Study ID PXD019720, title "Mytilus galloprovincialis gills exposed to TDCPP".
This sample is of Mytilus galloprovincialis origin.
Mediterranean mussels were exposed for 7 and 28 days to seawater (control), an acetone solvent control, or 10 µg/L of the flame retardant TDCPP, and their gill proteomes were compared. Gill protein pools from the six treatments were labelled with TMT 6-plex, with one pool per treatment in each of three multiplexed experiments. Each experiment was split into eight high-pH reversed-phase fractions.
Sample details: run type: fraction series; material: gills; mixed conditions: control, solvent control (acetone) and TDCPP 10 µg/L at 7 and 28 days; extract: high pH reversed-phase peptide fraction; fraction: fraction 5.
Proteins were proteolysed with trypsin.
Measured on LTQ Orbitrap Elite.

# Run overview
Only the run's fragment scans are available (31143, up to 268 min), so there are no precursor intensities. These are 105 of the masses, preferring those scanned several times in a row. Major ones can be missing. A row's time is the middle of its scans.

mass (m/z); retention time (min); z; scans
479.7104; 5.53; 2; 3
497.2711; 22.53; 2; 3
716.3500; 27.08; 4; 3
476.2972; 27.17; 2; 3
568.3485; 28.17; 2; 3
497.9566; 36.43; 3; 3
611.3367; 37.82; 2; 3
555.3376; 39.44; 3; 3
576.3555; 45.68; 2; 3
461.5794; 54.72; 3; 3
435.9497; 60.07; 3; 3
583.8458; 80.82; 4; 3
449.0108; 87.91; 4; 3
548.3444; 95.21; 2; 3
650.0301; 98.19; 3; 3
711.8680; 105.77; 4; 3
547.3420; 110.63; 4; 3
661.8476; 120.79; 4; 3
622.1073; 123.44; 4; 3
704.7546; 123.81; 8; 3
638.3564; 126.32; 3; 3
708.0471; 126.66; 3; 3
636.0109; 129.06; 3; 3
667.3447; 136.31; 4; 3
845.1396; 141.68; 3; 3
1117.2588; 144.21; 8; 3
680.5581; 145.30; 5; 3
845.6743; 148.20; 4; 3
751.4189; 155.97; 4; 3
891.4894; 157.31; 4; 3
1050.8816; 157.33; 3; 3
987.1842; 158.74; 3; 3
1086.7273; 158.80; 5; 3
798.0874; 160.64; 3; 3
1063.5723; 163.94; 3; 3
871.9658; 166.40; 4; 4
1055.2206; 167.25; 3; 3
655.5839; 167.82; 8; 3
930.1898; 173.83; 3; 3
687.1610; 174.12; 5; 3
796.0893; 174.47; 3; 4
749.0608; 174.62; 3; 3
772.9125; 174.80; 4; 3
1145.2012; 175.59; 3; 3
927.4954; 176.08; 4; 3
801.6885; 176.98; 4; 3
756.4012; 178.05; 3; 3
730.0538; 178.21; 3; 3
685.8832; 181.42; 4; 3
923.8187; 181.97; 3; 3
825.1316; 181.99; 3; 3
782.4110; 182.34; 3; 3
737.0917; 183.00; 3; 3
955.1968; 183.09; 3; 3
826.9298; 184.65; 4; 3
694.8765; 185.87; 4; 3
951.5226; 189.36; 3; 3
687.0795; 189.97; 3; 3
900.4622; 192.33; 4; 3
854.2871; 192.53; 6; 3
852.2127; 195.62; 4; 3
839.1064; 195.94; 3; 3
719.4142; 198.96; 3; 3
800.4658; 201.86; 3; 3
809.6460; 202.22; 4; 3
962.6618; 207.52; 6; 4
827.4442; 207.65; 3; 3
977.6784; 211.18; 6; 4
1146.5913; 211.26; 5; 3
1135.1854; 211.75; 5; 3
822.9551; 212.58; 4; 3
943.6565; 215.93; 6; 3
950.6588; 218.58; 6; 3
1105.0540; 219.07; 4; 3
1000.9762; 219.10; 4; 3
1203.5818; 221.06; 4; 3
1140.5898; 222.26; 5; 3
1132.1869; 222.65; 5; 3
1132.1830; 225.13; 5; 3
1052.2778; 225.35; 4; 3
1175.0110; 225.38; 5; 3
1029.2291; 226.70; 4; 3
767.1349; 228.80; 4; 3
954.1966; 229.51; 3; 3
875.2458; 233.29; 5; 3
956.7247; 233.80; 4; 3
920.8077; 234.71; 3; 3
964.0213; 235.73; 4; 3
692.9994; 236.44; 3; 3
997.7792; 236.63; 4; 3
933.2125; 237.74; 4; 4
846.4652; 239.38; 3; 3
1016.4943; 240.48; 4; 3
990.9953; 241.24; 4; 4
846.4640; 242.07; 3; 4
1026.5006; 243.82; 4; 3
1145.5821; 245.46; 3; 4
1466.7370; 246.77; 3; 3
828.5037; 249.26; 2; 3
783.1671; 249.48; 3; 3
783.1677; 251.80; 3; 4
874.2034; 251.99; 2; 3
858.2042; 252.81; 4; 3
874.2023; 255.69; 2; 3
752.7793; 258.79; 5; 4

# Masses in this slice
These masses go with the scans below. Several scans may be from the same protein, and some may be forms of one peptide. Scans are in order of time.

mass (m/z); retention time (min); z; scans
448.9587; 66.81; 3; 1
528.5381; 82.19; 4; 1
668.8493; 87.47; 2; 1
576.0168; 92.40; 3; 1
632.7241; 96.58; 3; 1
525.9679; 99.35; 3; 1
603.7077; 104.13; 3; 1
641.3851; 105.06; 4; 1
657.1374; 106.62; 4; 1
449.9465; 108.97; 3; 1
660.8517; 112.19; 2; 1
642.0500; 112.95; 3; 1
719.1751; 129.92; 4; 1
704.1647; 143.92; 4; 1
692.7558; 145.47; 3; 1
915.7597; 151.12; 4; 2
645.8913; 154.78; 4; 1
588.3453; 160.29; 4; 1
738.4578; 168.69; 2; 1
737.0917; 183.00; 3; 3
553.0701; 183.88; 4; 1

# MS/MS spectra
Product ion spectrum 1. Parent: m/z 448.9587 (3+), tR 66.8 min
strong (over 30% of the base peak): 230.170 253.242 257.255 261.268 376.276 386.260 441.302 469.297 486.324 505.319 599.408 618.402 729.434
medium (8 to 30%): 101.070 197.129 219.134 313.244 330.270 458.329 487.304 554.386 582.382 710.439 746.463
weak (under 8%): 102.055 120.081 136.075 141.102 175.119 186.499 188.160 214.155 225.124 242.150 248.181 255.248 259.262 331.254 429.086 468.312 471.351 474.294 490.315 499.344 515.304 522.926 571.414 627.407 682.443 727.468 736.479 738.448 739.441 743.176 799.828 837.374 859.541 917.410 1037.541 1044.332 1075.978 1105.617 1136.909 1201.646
Annotated peaks: 376.276 [y1 +K(tmt)]; 505.319 [y2 +E]; 618.402 [y3 +L]; 746.463 [y4 +Q]; 859.541 [y5 +L]; 486.324 [b2 +QK(tmt)]; 599.408 [b3 +L]; 727.468 [b4 +Q]; 487.304 [y2-H2O]; 729.434 [y4-NH3]; 468.312 [b2-H2O]; 469.297 [b2-NH3]; 582.382 [b3-NH3]; 710.439 [b4-NH3]; 101.070 [a1]; 458.329 [a2]; 571.414 [a3]; 214.155 [int LQ-CO]; 242.150 [int LQ]; 471.351 [int K(tmt)L]; 102.055 [imm(E)]; 230.170 [intact tag]
Plausible peptides: {"QK(tmt)LQLEK(tmt)": "99%"}
Protein: Myosin heavy chain (MGAL_10B062845, A0A8B6EPW8)

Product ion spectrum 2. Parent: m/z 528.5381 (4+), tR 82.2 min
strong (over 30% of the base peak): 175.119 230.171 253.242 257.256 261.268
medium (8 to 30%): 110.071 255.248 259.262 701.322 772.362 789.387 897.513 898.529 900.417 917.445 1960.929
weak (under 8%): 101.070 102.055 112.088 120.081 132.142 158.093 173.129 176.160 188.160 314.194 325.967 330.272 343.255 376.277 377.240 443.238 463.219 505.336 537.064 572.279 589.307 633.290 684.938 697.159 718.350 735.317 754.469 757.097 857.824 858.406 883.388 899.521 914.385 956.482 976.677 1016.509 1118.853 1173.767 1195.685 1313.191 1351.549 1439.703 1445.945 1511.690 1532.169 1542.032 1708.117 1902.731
Annotated peaks: 175.119 [y1 +R]; 589.307 [y4 +EER]; 718.350 [y5 +E]; 789.387 [y6 +A]; 917.445 [y7 +Q]; 1016.509 [y8 +V]; 377.240 [b1 +(tmt)-F]; 158.093 [y1-NH3]; 314.194 [y2-NH3]; 443.238 [y3-NH3]; 572.279 [y4-NH3]; 701.322 [y5-NH3]; 772.362 [y6-NH3]; 900.417 [y7-NH3]; 101.070 [imm(Q)]; 102.055 [imm(E)]; 112.088 [imm(R-NH3)]; 120.081 [imm(F)]; 230.171 [intact tag]
Plausible peptides: {"(tmt)-FK(tmt)EMTVQAEEERR": "99%"}
Protein: Myosin heavy chain (MGAL_10B062845, A0A8B6EPW8)

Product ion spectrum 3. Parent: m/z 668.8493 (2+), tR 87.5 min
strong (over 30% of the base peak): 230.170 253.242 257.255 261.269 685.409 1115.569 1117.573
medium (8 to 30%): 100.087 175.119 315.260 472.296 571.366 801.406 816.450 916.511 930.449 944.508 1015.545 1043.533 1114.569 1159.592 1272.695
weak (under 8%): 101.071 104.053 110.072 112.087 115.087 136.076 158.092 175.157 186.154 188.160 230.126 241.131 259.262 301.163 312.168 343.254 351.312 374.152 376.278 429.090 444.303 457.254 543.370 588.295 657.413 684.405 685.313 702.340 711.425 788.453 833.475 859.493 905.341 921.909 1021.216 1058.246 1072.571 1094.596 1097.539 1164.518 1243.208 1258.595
Annotated peaks: 175.119 [y1 +R]; 343.254 [b1 +(tmt)-L]; 472.296 [b2 +E]; 571.366 [b3 +V]; 685.409 [b4 +N]; 816.450 [b5 +M]; 944.508 [b6 +Q]; 1015.545 [b7 +A]; 158.092 [y1-NH3]; 457.254 [y4-CH4SO]; 588.295 [y5-CH4SO]; 702.340 [y6-CH4SO]; 801.406 [y7-CH4SO]; 930.449 [y8-CH4SO]; 315.260 [a1]; 444.303 [a2]; 543.370 [a3]; 657.413 [a4]; 788.453 [a5]; 916.511 [a6]; 374.152 [int NMQ]; 101.071 [imm(Q)]; 104.053 [imm(M)]; 112.087 [imm(R-NH3)]; 230.170 [intact tag]
Plausible peptides: {"(tmt)-LEVNMQAM(ox)R": "99%"}
Protein: Myosin heavy chain (MGAL_10B062845, A0A8B6EPW8)

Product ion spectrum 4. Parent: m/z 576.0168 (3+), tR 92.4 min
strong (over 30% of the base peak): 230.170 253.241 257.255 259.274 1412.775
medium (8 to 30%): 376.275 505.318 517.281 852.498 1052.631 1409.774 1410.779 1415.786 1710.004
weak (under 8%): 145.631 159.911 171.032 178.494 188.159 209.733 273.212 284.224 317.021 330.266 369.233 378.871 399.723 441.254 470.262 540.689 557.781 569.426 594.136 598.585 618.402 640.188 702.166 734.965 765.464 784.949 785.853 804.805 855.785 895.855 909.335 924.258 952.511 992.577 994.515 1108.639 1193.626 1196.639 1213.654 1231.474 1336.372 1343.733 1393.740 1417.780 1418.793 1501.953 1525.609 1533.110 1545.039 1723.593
Annotated peaks: 376.275 [y1 +K(tmt)]; 505.318 [y2 +E]; 618.402 [y3 +I]; 765.464 [y4 +F]; 852.498 [y5 +S]; 517.281 [b3 +(tmt)-ATD]; 1108.639 [b6 +K(tmt)SF]; 273.212 [a1]; 230.170 [intact tag]
Plausible peptides: {"(tmt)-ATDK(tmt)SFIEK(tmt)": "90%"}
Protein: Myosin heavy chain (MGAL_10B062845, A0A8B6EPW8)

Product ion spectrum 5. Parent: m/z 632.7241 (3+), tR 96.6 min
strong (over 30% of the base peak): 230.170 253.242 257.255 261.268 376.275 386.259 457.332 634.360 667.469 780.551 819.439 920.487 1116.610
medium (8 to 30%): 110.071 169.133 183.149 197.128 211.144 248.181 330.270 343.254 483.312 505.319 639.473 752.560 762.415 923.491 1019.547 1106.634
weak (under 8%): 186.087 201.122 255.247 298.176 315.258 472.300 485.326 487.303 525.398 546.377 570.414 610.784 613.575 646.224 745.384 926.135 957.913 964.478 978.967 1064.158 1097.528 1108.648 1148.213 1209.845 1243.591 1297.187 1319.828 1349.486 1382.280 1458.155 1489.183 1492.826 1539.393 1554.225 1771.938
Annotated peaks: 376.275 [y1 +K(tmt)]; 505.319 [y2 +E]; 634.360 [y3 +E]; 762.415 [y4 +Q]; 819.439 [y5 +G]; 920.487 [y6 +T]; 1019.547 [y7 +V]; 1116.610 [y8 +P]; 457.332 [b2 +VK(tmt)]; 667.469 [b4 +PL]; 780.551 [b5 +L]; 487.303 [y2-H2O]; 745.384 [y4-NH3]; 639.473 [a4]; 752.560 [a5]; 298.176 [int PVT]; 230.170 [intact tag]
Plausible peptides: {"VK(tmt)PLLPVTGQEEK(tmt)": "99%"}
Protein: Myosin heavy chain (MGAL_10B062845, A0A8B6EPW8)

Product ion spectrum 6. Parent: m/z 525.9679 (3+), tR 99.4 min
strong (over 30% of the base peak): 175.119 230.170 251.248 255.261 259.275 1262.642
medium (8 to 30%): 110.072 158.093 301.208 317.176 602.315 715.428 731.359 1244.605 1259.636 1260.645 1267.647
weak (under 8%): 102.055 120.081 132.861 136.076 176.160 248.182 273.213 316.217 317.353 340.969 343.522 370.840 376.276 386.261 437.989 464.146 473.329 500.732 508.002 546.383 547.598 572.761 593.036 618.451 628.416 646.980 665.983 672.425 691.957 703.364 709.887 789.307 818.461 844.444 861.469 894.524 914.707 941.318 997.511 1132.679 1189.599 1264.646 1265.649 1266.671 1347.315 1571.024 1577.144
Annotated peaks: 175.119 [y1 +R]; 301.208 [b1 +(tmt)-A]; 602.315 [b3 +WD]; 731.359 [b4 +E]; 844.444 [b5 +L]; 158.093 [y1-NH3]; 715.428 [y4-NH3]; 273.213 [a1]; 703.364 [a4]; 102.055 [imm(E)]; 230.170 [intact tag]
Plausible peptides: {"(tmt)-AWDELK(tmt)AER": "90%"}
Protein: Glucosidase 2 subunit beta (MGAL_10B008376, A0A8B6BHJ8)

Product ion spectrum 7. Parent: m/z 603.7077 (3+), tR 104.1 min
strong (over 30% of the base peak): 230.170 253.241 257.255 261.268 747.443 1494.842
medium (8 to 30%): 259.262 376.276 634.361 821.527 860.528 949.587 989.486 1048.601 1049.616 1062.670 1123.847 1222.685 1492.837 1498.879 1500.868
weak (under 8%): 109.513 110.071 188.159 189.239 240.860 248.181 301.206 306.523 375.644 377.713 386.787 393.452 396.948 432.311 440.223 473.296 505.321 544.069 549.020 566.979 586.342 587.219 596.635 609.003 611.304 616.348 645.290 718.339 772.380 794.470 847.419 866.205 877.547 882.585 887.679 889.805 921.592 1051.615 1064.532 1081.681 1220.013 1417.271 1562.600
Annotated peaks: 376.276 [y1 +K(tmt)]; 505.321 [y2 +E]; 634.361 [y3 +E]; 747.443 [y4 +I]; 860.528 [y5 +I]; 1222.685 [y8 +YAQ]; 821.527 [b3 +(tmt)-K(tmt)YA]; 949.587 [b4 +Q]; 1062.670 [b5 +I]; 616.348 [y3-H2O]; 921.592 [a4]; 230.170 [intact tag]
Plausible peptides: {"(tmt)-K(tmt)YAQIIEEK(tmt)": "99%"}
Protein: Myosin heavy chain (MGAL_10B062845, A0A8B6EPW8)

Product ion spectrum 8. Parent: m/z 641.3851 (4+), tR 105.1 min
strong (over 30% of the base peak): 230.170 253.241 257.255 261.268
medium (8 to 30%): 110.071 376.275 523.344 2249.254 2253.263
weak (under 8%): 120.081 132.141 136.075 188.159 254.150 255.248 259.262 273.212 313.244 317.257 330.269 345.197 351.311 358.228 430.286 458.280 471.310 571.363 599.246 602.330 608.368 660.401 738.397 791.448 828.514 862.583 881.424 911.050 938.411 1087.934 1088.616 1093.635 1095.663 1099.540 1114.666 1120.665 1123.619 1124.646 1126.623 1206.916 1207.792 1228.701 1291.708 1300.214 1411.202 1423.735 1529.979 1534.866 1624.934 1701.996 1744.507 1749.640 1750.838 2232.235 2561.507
Annotated peaks: 376.275 [y1 +K(tmt)]; 660.401 [y7++]; 345.197 [b1 +(tmt)-D]; 458.280 [b2 +L]; 571.363 [b3 +L]; 430.286 [a2]; 230.170 [intact tag]
Plausible peptides: {"(tmt)-DLLGK(tmt)EETVEEQK(tmt)K(tmt)": "80%"}
Protein: Myosin heavy chain (MGAL_10B062845, A0A8B6EPW8), if the peptide is right

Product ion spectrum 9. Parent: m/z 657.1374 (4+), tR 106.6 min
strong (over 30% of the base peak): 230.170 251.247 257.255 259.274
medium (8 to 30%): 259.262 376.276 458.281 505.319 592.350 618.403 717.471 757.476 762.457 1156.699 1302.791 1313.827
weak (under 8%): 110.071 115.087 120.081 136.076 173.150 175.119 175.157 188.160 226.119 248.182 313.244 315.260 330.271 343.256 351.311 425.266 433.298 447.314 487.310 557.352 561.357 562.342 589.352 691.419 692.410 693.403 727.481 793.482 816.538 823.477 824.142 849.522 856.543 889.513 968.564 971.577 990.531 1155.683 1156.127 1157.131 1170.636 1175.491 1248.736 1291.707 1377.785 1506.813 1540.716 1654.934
Annotated peaks: 376.276 [y1 +K(tmt)]; 505.319 [y2 +E]; 592.350 [y3 +S]; 691.419 [y4 +V]; 762.457 [y5 +A]; 849.522 [b3 +(tmt)-K(tmt)FD]; 425.266 [b3++]; 589.352 [b6++ +QSL]; 1248.736 [b7 +A]; 1377.785 [b8 +E]; 1506.813 [b9 +E]; 487.310 [y2-H2O]; 717.471 [b2-NH3]; 120.081 [imm(F)]; 230.170 [intact tag]
Plausible peptides: {"(tmt)-K(tmt)FDQSLAEEK(tmt)AVSEK(tmt)": "99%"}
Protein: Myosin heavy chain (MGAL_10B062845, A0A8B6EPW8)

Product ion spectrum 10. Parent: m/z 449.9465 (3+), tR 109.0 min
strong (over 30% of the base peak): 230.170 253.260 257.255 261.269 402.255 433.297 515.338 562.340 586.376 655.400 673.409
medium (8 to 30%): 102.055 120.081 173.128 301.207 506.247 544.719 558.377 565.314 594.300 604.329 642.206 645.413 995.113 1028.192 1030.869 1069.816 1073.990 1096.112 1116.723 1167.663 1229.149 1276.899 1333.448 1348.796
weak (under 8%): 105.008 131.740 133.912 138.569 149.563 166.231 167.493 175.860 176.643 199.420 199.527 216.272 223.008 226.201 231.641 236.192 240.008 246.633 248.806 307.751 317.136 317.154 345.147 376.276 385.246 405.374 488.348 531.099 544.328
Annotated peaks: 376.276 [y1 +K(tmt)]; 433.297 [y2 +G]; 562.340 [y3 +E]; 301.207 [b1 +(tmt)-A]; 402.255 [b2 +T]; 515.338 [b3 +I]; 586.376 [b4 +A]; 673.409 [b5 +S]; 544.328 [y3-H2O]; 655.400 [b5-H2O]; 558.377 [a4]; 645.413 [a5]; 385.246 [int IASL]; 102.055 [imm(E)]; 230.170 [intact tag]
Plausible peptides: {"(tmt)-ATIASLEGK(tmt)": "99%"}
Protein: Myosin heavy chain (MGAL_10B062845, A0A8B6EPW8)

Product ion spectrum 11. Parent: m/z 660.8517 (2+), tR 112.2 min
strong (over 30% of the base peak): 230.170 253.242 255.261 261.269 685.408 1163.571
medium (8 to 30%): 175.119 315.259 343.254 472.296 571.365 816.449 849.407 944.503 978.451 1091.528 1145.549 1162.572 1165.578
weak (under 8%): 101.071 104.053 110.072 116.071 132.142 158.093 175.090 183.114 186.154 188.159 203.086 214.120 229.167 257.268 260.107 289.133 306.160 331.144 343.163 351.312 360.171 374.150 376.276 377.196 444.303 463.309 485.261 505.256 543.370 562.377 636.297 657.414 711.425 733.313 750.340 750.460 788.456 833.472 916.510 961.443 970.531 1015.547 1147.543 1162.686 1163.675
Against scan 3, the neutral mass is about 16.00 Da lighter. The peaks in common include that scan's b1, b2, b3, b4, b5, b6, b7 and y1.
Annotated peaks: 175.119 [y1 +R]; 306.160 [y2 +M]; 377.196 [y3 +A]; 505.256 [y4 +Q]; 636.297 [y5 +M]; 750.340 [y6 +N]; 849.407 [y7 +V]; 978.451 [y8 +E]; 343.254 [b1 +(tmt)-L]; 472.296 [b2 +E]; 571.365 [b3 +V]; 685.408 [b4 +N]; 816.449 [b5 +M]; 944.503 [b6 +Q]; 1015.547 [b7 +A]; 158.093 [y1-NH3]; 289.133 [y2-NH3]; 360.171 [y3-NH3]; 733.313 [y6-NH3]; 315.259 [a1]; 444.303 [a2]; 543.370 [a3]; 657.414 [a4]; 788.456 [a5]; 916.510 [a6]; 331.144 [int MQA]; 343.163 [int EVN]; 374.150 [int NMQ]; 101.071 [imm(Q)]; 104.053 [imm(M)]; 230.170 [intact tag]
Plausible peptides: {"(tmt)-LEVNMQAMR": "99%"}
Protein: Myosin heavy chain (MGAL_10B062845, A0A8B6EPW8)

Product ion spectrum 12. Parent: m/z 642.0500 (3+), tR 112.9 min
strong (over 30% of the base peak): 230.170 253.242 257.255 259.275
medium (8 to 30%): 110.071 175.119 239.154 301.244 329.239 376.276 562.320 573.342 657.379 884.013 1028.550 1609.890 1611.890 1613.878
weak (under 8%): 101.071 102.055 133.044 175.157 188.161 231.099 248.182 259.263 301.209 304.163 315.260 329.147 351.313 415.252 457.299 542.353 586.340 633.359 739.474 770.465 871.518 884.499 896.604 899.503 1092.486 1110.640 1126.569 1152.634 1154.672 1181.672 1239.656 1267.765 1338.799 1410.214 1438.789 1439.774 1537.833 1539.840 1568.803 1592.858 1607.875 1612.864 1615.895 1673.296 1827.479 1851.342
Annotated peaks: 376.276 [y1 +K(tmt)]; 896.604 [y3 +YK(tmt)]; 1154.672 [y5 +EE]; 1267.765 [y6 +L]; 1338.799 [y7 +A]; 329.239 [b1 +(tmt)-V]; 457.299 [b2 +Q]; 586.340 [b3 +E]; 657.379 [b4 +A]; 770.465 [b5 +L]; 899.503 [b6 +E]; 1028.550 [b7 +E]; 301.244 [a1]; 101.071 [imm(Q)]; 102.055 [imm(E)]; 230.170 [intact tag]
Plausible peptides: {"(tmt)-VQEALEEYK(tmt)K(tmt)": "90%"}
Protein: Myosin heavy chain (MGAL_10B062845, A0A8B6EPW8)

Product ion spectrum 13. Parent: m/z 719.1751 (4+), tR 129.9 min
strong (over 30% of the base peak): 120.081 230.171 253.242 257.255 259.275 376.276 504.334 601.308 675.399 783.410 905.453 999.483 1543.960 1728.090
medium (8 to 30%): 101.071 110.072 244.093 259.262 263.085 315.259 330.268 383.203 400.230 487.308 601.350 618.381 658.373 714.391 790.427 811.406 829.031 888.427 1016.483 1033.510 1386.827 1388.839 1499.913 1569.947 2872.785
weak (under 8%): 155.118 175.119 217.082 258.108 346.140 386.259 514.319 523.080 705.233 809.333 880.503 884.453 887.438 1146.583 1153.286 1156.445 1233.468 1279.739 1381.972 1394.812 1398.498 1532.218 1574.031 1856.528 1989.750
Annotated peaks: 376.276 [y1 +K(tmt)]; 504.334 [y2 +Q]; 618.381 [y3 +N]; 675.399 [y4 +G]; 790.427 [y5 +D]; 905.453 [y6 +D]; 1033.510 [y7 +Q]; 1146.583 [y8 +I]; 1543.960 [b7]; 829.031 [b8++ +L]; 1728.090 [b9 +A]; 487.308 [y2-NH3]; 601.350 [y3-NH3]; 658.373 [y4-NH3]; 887.438 [y6-H2O]; 888.427 [y6-NH3]; 1016.483 [y7-NH3]; 315.259 [a1]; 101.071 [imm(Q)]; 230.171 [intact tag]
Plausible peptides: {"(tmt)-IK(tmt)K(tmt)LEEDLAIQDDGNQK(tmt)": "99%"}
Protein: Myosin heavy chain (MGAL_10B062845, A0A8B6EPW8)

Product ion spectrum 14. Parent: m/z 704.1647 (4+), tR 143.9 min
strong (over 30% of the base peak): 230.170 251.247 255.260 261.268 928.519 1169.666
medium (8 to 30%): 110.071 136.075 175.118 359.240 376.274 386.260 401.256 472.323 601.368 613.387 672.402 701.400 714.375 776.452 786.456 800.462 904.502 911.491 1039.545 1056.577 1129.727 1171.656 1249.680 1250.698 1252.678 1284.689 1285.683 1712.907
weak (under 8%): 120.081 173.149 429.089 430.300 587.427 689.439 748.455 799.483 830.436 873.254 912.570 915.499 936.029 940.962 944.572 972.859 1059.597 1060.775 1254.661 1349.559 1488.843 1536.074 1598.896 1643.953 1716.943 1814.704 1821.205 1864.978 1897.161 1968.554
Annotated peaks: 175.118 [y1 +R]; 359.240 [y3 +AI]; 472.323 [y4 +L]; 601.368 [y5 +E]; 672.402 [y6 +A]; 800.462 [y7 +Q]; 928.519 [y8 +Q]; 1056.577 [y9 +Q]; 1169.666 [y10 +L]; 1284.689 [y11 +D]; 587.427 [b1 +(tmt)-K(tmt)]; 944.572 [b4 +LEN(deam)]; 1059.597 [b5 +D]; 1171.656 [b14++]; 911.491 [y8-NH3]; 1039.545 [y9-NH3]; 701.400 [int N(deam)DIK(tmt)]; 230.170 [intact tag]; 1285.683 [y11 isotope]
Plausible peptides: {"(tmt)-K(tmt)LEN(deam)DIK(tmt)DLQQQAELAIR": "95%"}
Protein: Myosin heavy chain (MGAL_10B062845, A0A8B6EPW8)

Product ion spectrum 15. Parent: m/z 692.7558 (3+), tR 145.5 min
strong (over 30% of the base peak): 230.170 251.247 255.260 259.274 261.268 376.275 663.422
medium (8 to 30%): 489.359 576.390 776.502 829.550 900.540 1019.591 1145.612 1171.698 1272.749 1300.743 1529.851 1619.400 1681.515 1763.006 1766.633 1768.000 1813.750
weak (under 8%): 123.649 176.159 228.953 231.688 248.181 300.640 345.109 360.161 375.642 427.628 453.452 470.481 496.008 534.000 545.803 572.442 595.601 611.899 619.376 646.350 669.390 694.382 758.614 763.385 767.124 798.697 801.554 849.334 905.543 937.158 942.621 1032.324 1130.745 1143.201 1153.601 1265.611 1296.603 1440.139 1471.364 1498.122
Annotated peaks: 376.275 [y1 +K(tmt)]; 489.359 [y2 +I]; 576.390 [y3 +S]; 663.422 [y4 +S]; 776.502 [y5 +L]; 905.543 [y6 +E]; 1019.591 [y7 +N]; 829.550 [b3 +(tmt)-LK(tmt)E]; 942.621 [b4 +L]; 1171.698 [b6 +DN]; 1300.743 [b7 +E]; 801.554 [a3]; 1272.749 [a7]; 230.170 [intact tag]
Plausible peptides: {"(tmt)-LK(tmt)ELDNELSSIK(tmt)": "99%"}
Protein: Glucosidase 2 subunit beta (MGAL_10B008376, A0A8B6BHJ8)

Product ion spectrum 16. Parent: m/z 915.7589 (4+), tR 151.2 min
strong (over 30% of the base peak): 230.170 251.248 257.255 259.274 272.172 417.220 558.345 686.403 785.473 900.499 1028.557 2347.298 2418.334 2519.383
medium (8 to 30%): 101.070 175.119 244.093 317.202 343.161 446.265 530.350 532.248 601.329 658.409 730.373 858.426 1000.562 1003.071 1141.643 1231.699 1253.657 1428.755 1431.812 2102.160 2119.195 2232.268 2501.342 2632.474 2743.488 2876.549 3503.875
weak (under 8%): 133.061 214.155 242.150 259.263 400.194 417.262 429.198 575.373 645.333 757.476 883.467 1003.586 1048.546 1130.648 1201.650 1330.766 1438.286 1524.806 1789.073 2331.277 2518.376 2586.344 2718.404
Annotated peaks: 175.119 [y1 +R]; 417.220 [y3 +NQ]; 532.248 [y4 +D]; 645.333 [y5 +L]; 1130.648 [y7 +QK(tmt)]; 1231.699 [y8 +T]; 1330.766 [y9 +V]; 1431.812 [y10 +T]; 1789.073 [y11 +K(tmt)]; 1003.071 [y13++ +SE]; 2119.195 [y14 +N]; 2232.268 [y15 +L]; 2347.298 [y16 +D]; 2418.334 [y17 +A]; 2519.383 [y18 +T]; 2632.474 [y19 +L]; 1438.286 [y21++ +DQ]; 317.202 [b1 +(tmt)-S]; 558.345 [b3 +QL]; 686.403 [b4 +Q]; 785.473 [b5 +V]; 900.499 [b6 +D]; 1028.557 [b7 +Q]; 1141.643 [b8 +L]; 1428.755 [b11 +TAD]; 400.194 [y3-NH3]; 2102.160 [y14-NH3]; 2743.488 [y20-NH3]; 883.467 [b6-NH3]; 1524.806 [b12-NH3]; 417.262 [a2]; 530.350 [a3]; 658.409 [a4]; 757.476 [a5]; 1000.562 [a7]; 214.155 [int QL-CO]; 242.150 [int QL]; 244.093 [int DQ]; 343.161 [int QVD]; 101.070 [imm(Q)]; 230.170 [intact tag]
Plausible peptides: {"(tmt)-SQLQVDQLTADLNSEK(tmt)TVTQK(tmt)LDNQR": "99%"}
Protein: Myosin heavy chain (MGAL_10B062845, A0A8B6EPW8)

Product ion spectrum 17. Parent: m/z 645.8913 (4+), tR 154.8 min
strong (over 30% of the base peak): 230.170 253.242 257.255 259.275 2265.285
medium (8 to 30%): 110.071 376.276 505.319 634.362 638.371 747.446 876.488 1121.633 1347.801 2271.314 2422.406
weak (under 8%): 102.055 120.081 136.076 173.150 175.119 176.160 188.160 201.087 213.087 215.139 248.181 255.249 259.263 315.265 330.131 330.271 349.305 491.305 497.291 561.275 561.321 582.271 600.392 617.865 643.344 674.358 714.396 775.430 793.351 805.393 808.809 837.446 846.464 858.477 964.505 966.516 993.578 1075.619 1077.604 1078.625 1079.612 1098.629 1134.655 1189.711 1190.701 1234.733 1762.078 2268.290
Annotated peaks: 376.276 [y1 +K(tmt)]; 505.319 [y2 +E]; 634.362 [y3 +E]; 747.446 [y4 +L]; 876.488 [y5 +E]; 993.578 [b4]; 497.291 [b4++]; 1121.633 [b5 +Q]; 561.321 [b5++]; 617.865 [b6++ +I]; 1347.801 [b7 +I]; 858.477 [y5-H2O]; 102.055 [imm(E)]; 136.076 [imm(Y)]; 230.170 [intact tag]
Plausible peptides: {"(tmt)-NK(tmt)YEQIIK(tmt)ELEEK(tmt)": "99%"}
Protein: Myosin heavy chain (MGAL_10B062845, A0A8B6EPW8)

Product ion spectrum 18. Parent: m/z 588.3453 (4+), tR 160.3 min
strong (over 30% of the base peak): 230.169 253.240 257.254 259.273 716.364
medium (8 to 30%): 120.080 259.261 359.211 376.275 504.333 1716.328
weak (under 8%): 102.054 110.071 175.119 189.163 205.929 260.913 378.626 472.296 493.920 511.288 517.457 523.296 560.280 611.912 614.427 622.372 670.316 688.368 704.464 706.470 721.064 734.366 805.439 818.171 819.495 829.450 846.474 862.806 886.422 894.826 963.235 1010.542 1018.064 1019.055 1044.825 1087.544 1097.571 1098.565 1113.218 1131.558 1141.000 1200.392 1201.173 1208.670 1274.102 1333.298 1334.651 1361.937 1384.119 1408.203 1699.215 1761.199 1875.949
Annotated peaks: 376.275 [y1 +K(tmt)]; 504.333 [y2 +Q]; 359.211 [b1 +(tmt)-E]; 472.296 [b2 +L]; 716.364 [b4 +DE]; 829.450 [b5 +L]; 1097.571 [b7-NH3]; 688.368 [a4]; 102.054 [imm(E)]; 120.080 [imm(F)]; 230.169 [intact tag]
Plausible peptides: {"(tmt)-ELDELRELFDK(tmt)QK(tmt)": "90%"}
Protein: Myosin heavy chain (MGAL_10B062845, A0A8B6EPW8)

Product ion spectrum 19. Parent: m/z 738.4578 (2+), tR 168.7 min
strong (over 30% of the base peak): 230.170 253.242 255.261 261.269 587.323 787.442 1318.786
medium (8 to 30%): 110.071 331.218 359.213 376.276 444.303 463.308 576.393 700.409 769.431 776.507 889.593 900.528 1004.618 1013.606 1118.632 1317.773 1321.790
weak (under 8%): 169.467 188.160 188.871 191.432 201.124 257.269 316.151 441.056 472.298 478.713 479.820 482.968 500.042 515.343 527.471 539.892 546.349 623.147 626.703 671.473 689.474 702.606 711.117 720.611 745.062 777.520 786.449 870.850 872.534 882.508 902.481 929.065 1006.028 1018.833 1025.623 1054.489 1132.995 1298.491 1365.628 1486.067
Annotated peaks: 376.276 [y1 +K(tmt)]; 463.308 [y2 +S]; 576.393 [y3 +L]; 689.474 [y4 +I]; 776.507 [y5 +S]; 889.593 [y6 +L]; 1004.618 [y7 +D]; 359.213 [b1 +(tmt)-E]; 472.298 [b2 +L]; 587.323 [b3 +D]; 700.409 [b4 +L]; 787.442 [b5 +S]; 900.528 [b6 +I]; 1013.606 [b7 +L]; 769.431 [b5-H2O]; 882.508 [b6-H2O]; 331.218 [a1]; 444.303 [a2]; 872.534 [a6]; 316.151 [int DLS]; 230.170 [intact tag]
Plausible peptides: {"(tmt)-ELDLSILSK(tmt)": "99%"}
Protein: Peptidase S1 domain-containing protein (MGAL_10B053369, A0A8B6E365)

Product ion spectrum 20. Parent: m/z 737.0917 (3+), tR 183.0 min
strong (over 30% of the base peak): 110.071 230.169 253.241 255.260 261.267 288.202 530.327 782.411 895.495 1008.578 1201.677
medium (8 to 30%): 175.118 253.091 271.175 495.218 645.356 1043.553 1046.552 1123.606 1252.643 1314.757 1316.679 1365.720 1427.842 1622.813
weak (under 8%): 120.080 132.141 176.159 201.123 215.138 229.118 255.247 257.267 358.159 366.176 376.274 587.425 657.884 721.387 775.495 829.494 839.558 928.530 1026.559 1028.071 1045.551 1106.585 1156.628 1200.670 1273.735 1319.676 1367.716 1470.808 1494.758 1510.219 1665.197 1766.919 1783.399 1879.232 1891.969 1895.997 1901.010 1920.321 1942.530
Annotated peaks: 175.118 [y1 +R]; 288.202 [y2 +L]; 530.327 [y4 +LE]; 645.356 [y5 +D]; 782.411 [y6 +H]; 895.495 [y7 +L]; 1008.578 [y8 +I]; 1123.606 [y9 +D]; 1252.643 [y10 +E]; 1365.720 [y11 +L]; 587.425 [b1 +(tmt)-K(tmt)]; 1201.677 [b6]; 1314.757 [b7 +I]; 657.884 [b7++]; 1427.842 [b8 +L]; 271.175 [y2-NH3]; 1106.585 [y9-NH3]; 201.123 [int DI-CO]; 229.118 [int DI]; 253.091 [int HD]; 358.159 [int LED]; 366.176 [int LHD]; 495.218 [int HDLE]; 110.071 [imm(H)]; 230.169 [intact tag]
Plausible peptides: {"(tmt)-K(tmt)QELEDILHDLELR": "99%"}
Protein: Myosin heavy chain (MGAL_10B062845, A0A8B6EPW8)

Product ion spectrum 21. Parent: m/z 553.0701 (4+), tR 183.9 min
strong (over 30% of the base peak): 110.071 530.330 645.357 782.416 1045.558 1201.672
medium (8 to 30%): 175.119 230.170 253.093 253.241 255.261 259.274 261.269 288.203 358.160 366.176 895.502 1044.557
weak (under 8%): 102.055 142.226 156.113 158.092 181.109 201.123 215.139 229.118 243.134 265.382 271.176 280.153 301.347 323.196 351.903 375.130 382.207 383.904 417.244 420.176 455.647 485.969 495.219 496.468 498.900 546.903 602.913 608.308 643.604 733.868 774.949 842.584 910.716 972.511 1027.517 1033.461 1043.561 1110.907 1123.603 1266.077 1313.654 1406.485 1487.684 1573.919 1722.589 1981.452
Same neutral mass as scan 20, at another charge. Shared peaks include scan 20's b6, y1, y2, y4, y5, y6, y7 and y9.
Annotated peaks: 175.119 [y1 +R]; 288.203 [y2 +L]; 417.244 [y3 +E]; 530.330 [y4 +L]; 645.357 [y5 +D]; 782.416 [y6 +H]; 895.502 [y7 +L]; 1123.603 [y9 +DI]; 1201.672 [b6]; 158.092 [y1-NH3]; 271.176 [y2-NH3]; 201.123 [int DI-CO]; 215.139 [int EL-CO]; 229.118 [int DI]; 243.134 [int EL]; 253.093 [int HD]; 358.160 [int LED]; 366.176 [int LHD]; 495.219 [int HDLE]; 102.055 [imm(E)]; 110.071 [imm(H)]; 230.170 [intact tag]
Plausible peptides: {"(tmt)-K(tmt)QELEDILHDLELR": "99%"}
Protein: Myosin heavy chain (MGAL_10B062845, A0A8B6EPW8)

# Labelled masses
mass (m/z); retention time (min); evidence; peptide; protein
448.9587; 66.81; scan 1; QK(tmt)LQLEK(tmt); Myosin heavy chain (A0A8B6EPW8)
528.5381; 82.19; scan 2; (tmt)-FK(tmt)EMTVQAEEERR; Myosin heavy chain (A0A8B6EPW8)
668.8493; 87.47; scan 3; (tmt)-LEVNMQAM(ox)R; Myosin heavy chain (A0A8B6EPW8)
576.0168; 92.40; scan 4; (tmt)-ATDK(tmt)SFIEK(tmt); Myosin heavy chain (A0A8B6EPW8)
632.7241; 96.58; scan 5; VK(tmt)PLLPVTGQEEK(tmt); Myosin heavy chain (A0A8B6EPW8)
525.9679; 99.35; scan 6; (tmt)-AWDELK(tmt)AER; Glucosidase 2 subunit beta (A0A8B6BHJ8)
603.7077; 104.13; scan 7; (tmt)-K(tmt)YAQIIEEK(tmt); Myosin heavy chain (A0A8B6EPW8)
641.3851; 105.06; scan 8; (tmt)-DLLGK(tmt)EETVEEQK(tmt)K(tmt) (uncertain); Myosin heavy chain (A0A8B6EPW8), if the peptide is right
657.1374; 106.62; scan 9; (tmt)-K(tmt)FDQSLAEEK(tmt)AVSEK(tmt); Myosin heavy chain (A0A8B6EPW8)
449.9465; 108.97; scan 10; (tmt)-ATIASLEGK(tmt); Myosin heavy chain (A0A8B6EPW8)
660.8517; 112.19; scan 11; (tmt)-LEVNMQAMR; Myosin heavy chain (A0A8B6EPW8)
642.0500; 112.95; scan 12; (tmt)-VQEALEEYK(tmt)K(tmt); Myosin heavy chain (A0A8B6EPW8)
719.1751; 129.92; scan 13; (tmt)-IK(tmt)K(tmt)LEEDLAIQDDGNQK(tmt); Myosin heavy chain (A0A8B6EPW8)
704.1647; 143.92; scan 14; (tmt)-K(tmt)LEN(deam)DIK(tmt)DLQQQAELAIR; Myosin heavy chain (A0A8B6EPW8)
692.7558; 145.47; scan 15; (tmt)-LK(tmt)ELDNELSSIK(tmt); Glucosidase 2 subunit beta (A0A8B6BHJ8)
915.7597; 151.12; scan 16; (tmt)-SQLQVDQLTADLNSEK(tmt)TVTQK(tmt)LDNQR; Myosin heavy chain (A0A8B6EPW8)
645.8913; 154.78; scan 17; (tmt)-NK(tmt)YEQIIK(tmt)ELEEK(tmt); Myosin heavy chain (A0A8B6EPW8)
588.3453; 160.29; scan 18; (tmt)-ELDELRELFDK(tmt)QK(tmt); Myosin heavy chain (A0A8B6EPW8)
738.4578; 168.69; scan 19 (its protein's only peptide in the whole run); (tmt)-ELDLSILSK(tmt); Peptidase S1 domain-containing protein (A0A8B6E365) (rests on one peptide)
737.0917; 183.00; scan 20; (tmt)-K(tmt)QELEDILHDLELR; Myosin heavy chain (A0A8B6EPW8)
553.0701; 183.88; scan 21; (tmt)-K(tmt)QELEDILHDLELR; Myosin heavy chain (A0A8B6EPW8)

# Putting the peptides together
- Scans 1, 2, 3, 4, 5, 7, 9, 10, 11, 12, 13, 14, 16, 17, 18, 20 and 21: 15 peptides of Myosin heavy chain (MGAL_10B062845, A0A8B6EPW8). These scans cover residues 74-82, 366-378, 406-414, 442-455, 492-498, 505-521, 555-567, 911-920, 977-991, 1016-1028, 1090-1098, 1146-1163, 1287-1312, 1339-1347 and 1376-1388 of its 1489 residues. Scan 8 may belong here too.
- Scans 6 and 15: 2 peptides of Glucosidase 2 subunit beta (MGAL_10B008376, A0A8B6BHJ8). These scans cover residues 206-214 and 417-428 of its 559 residues.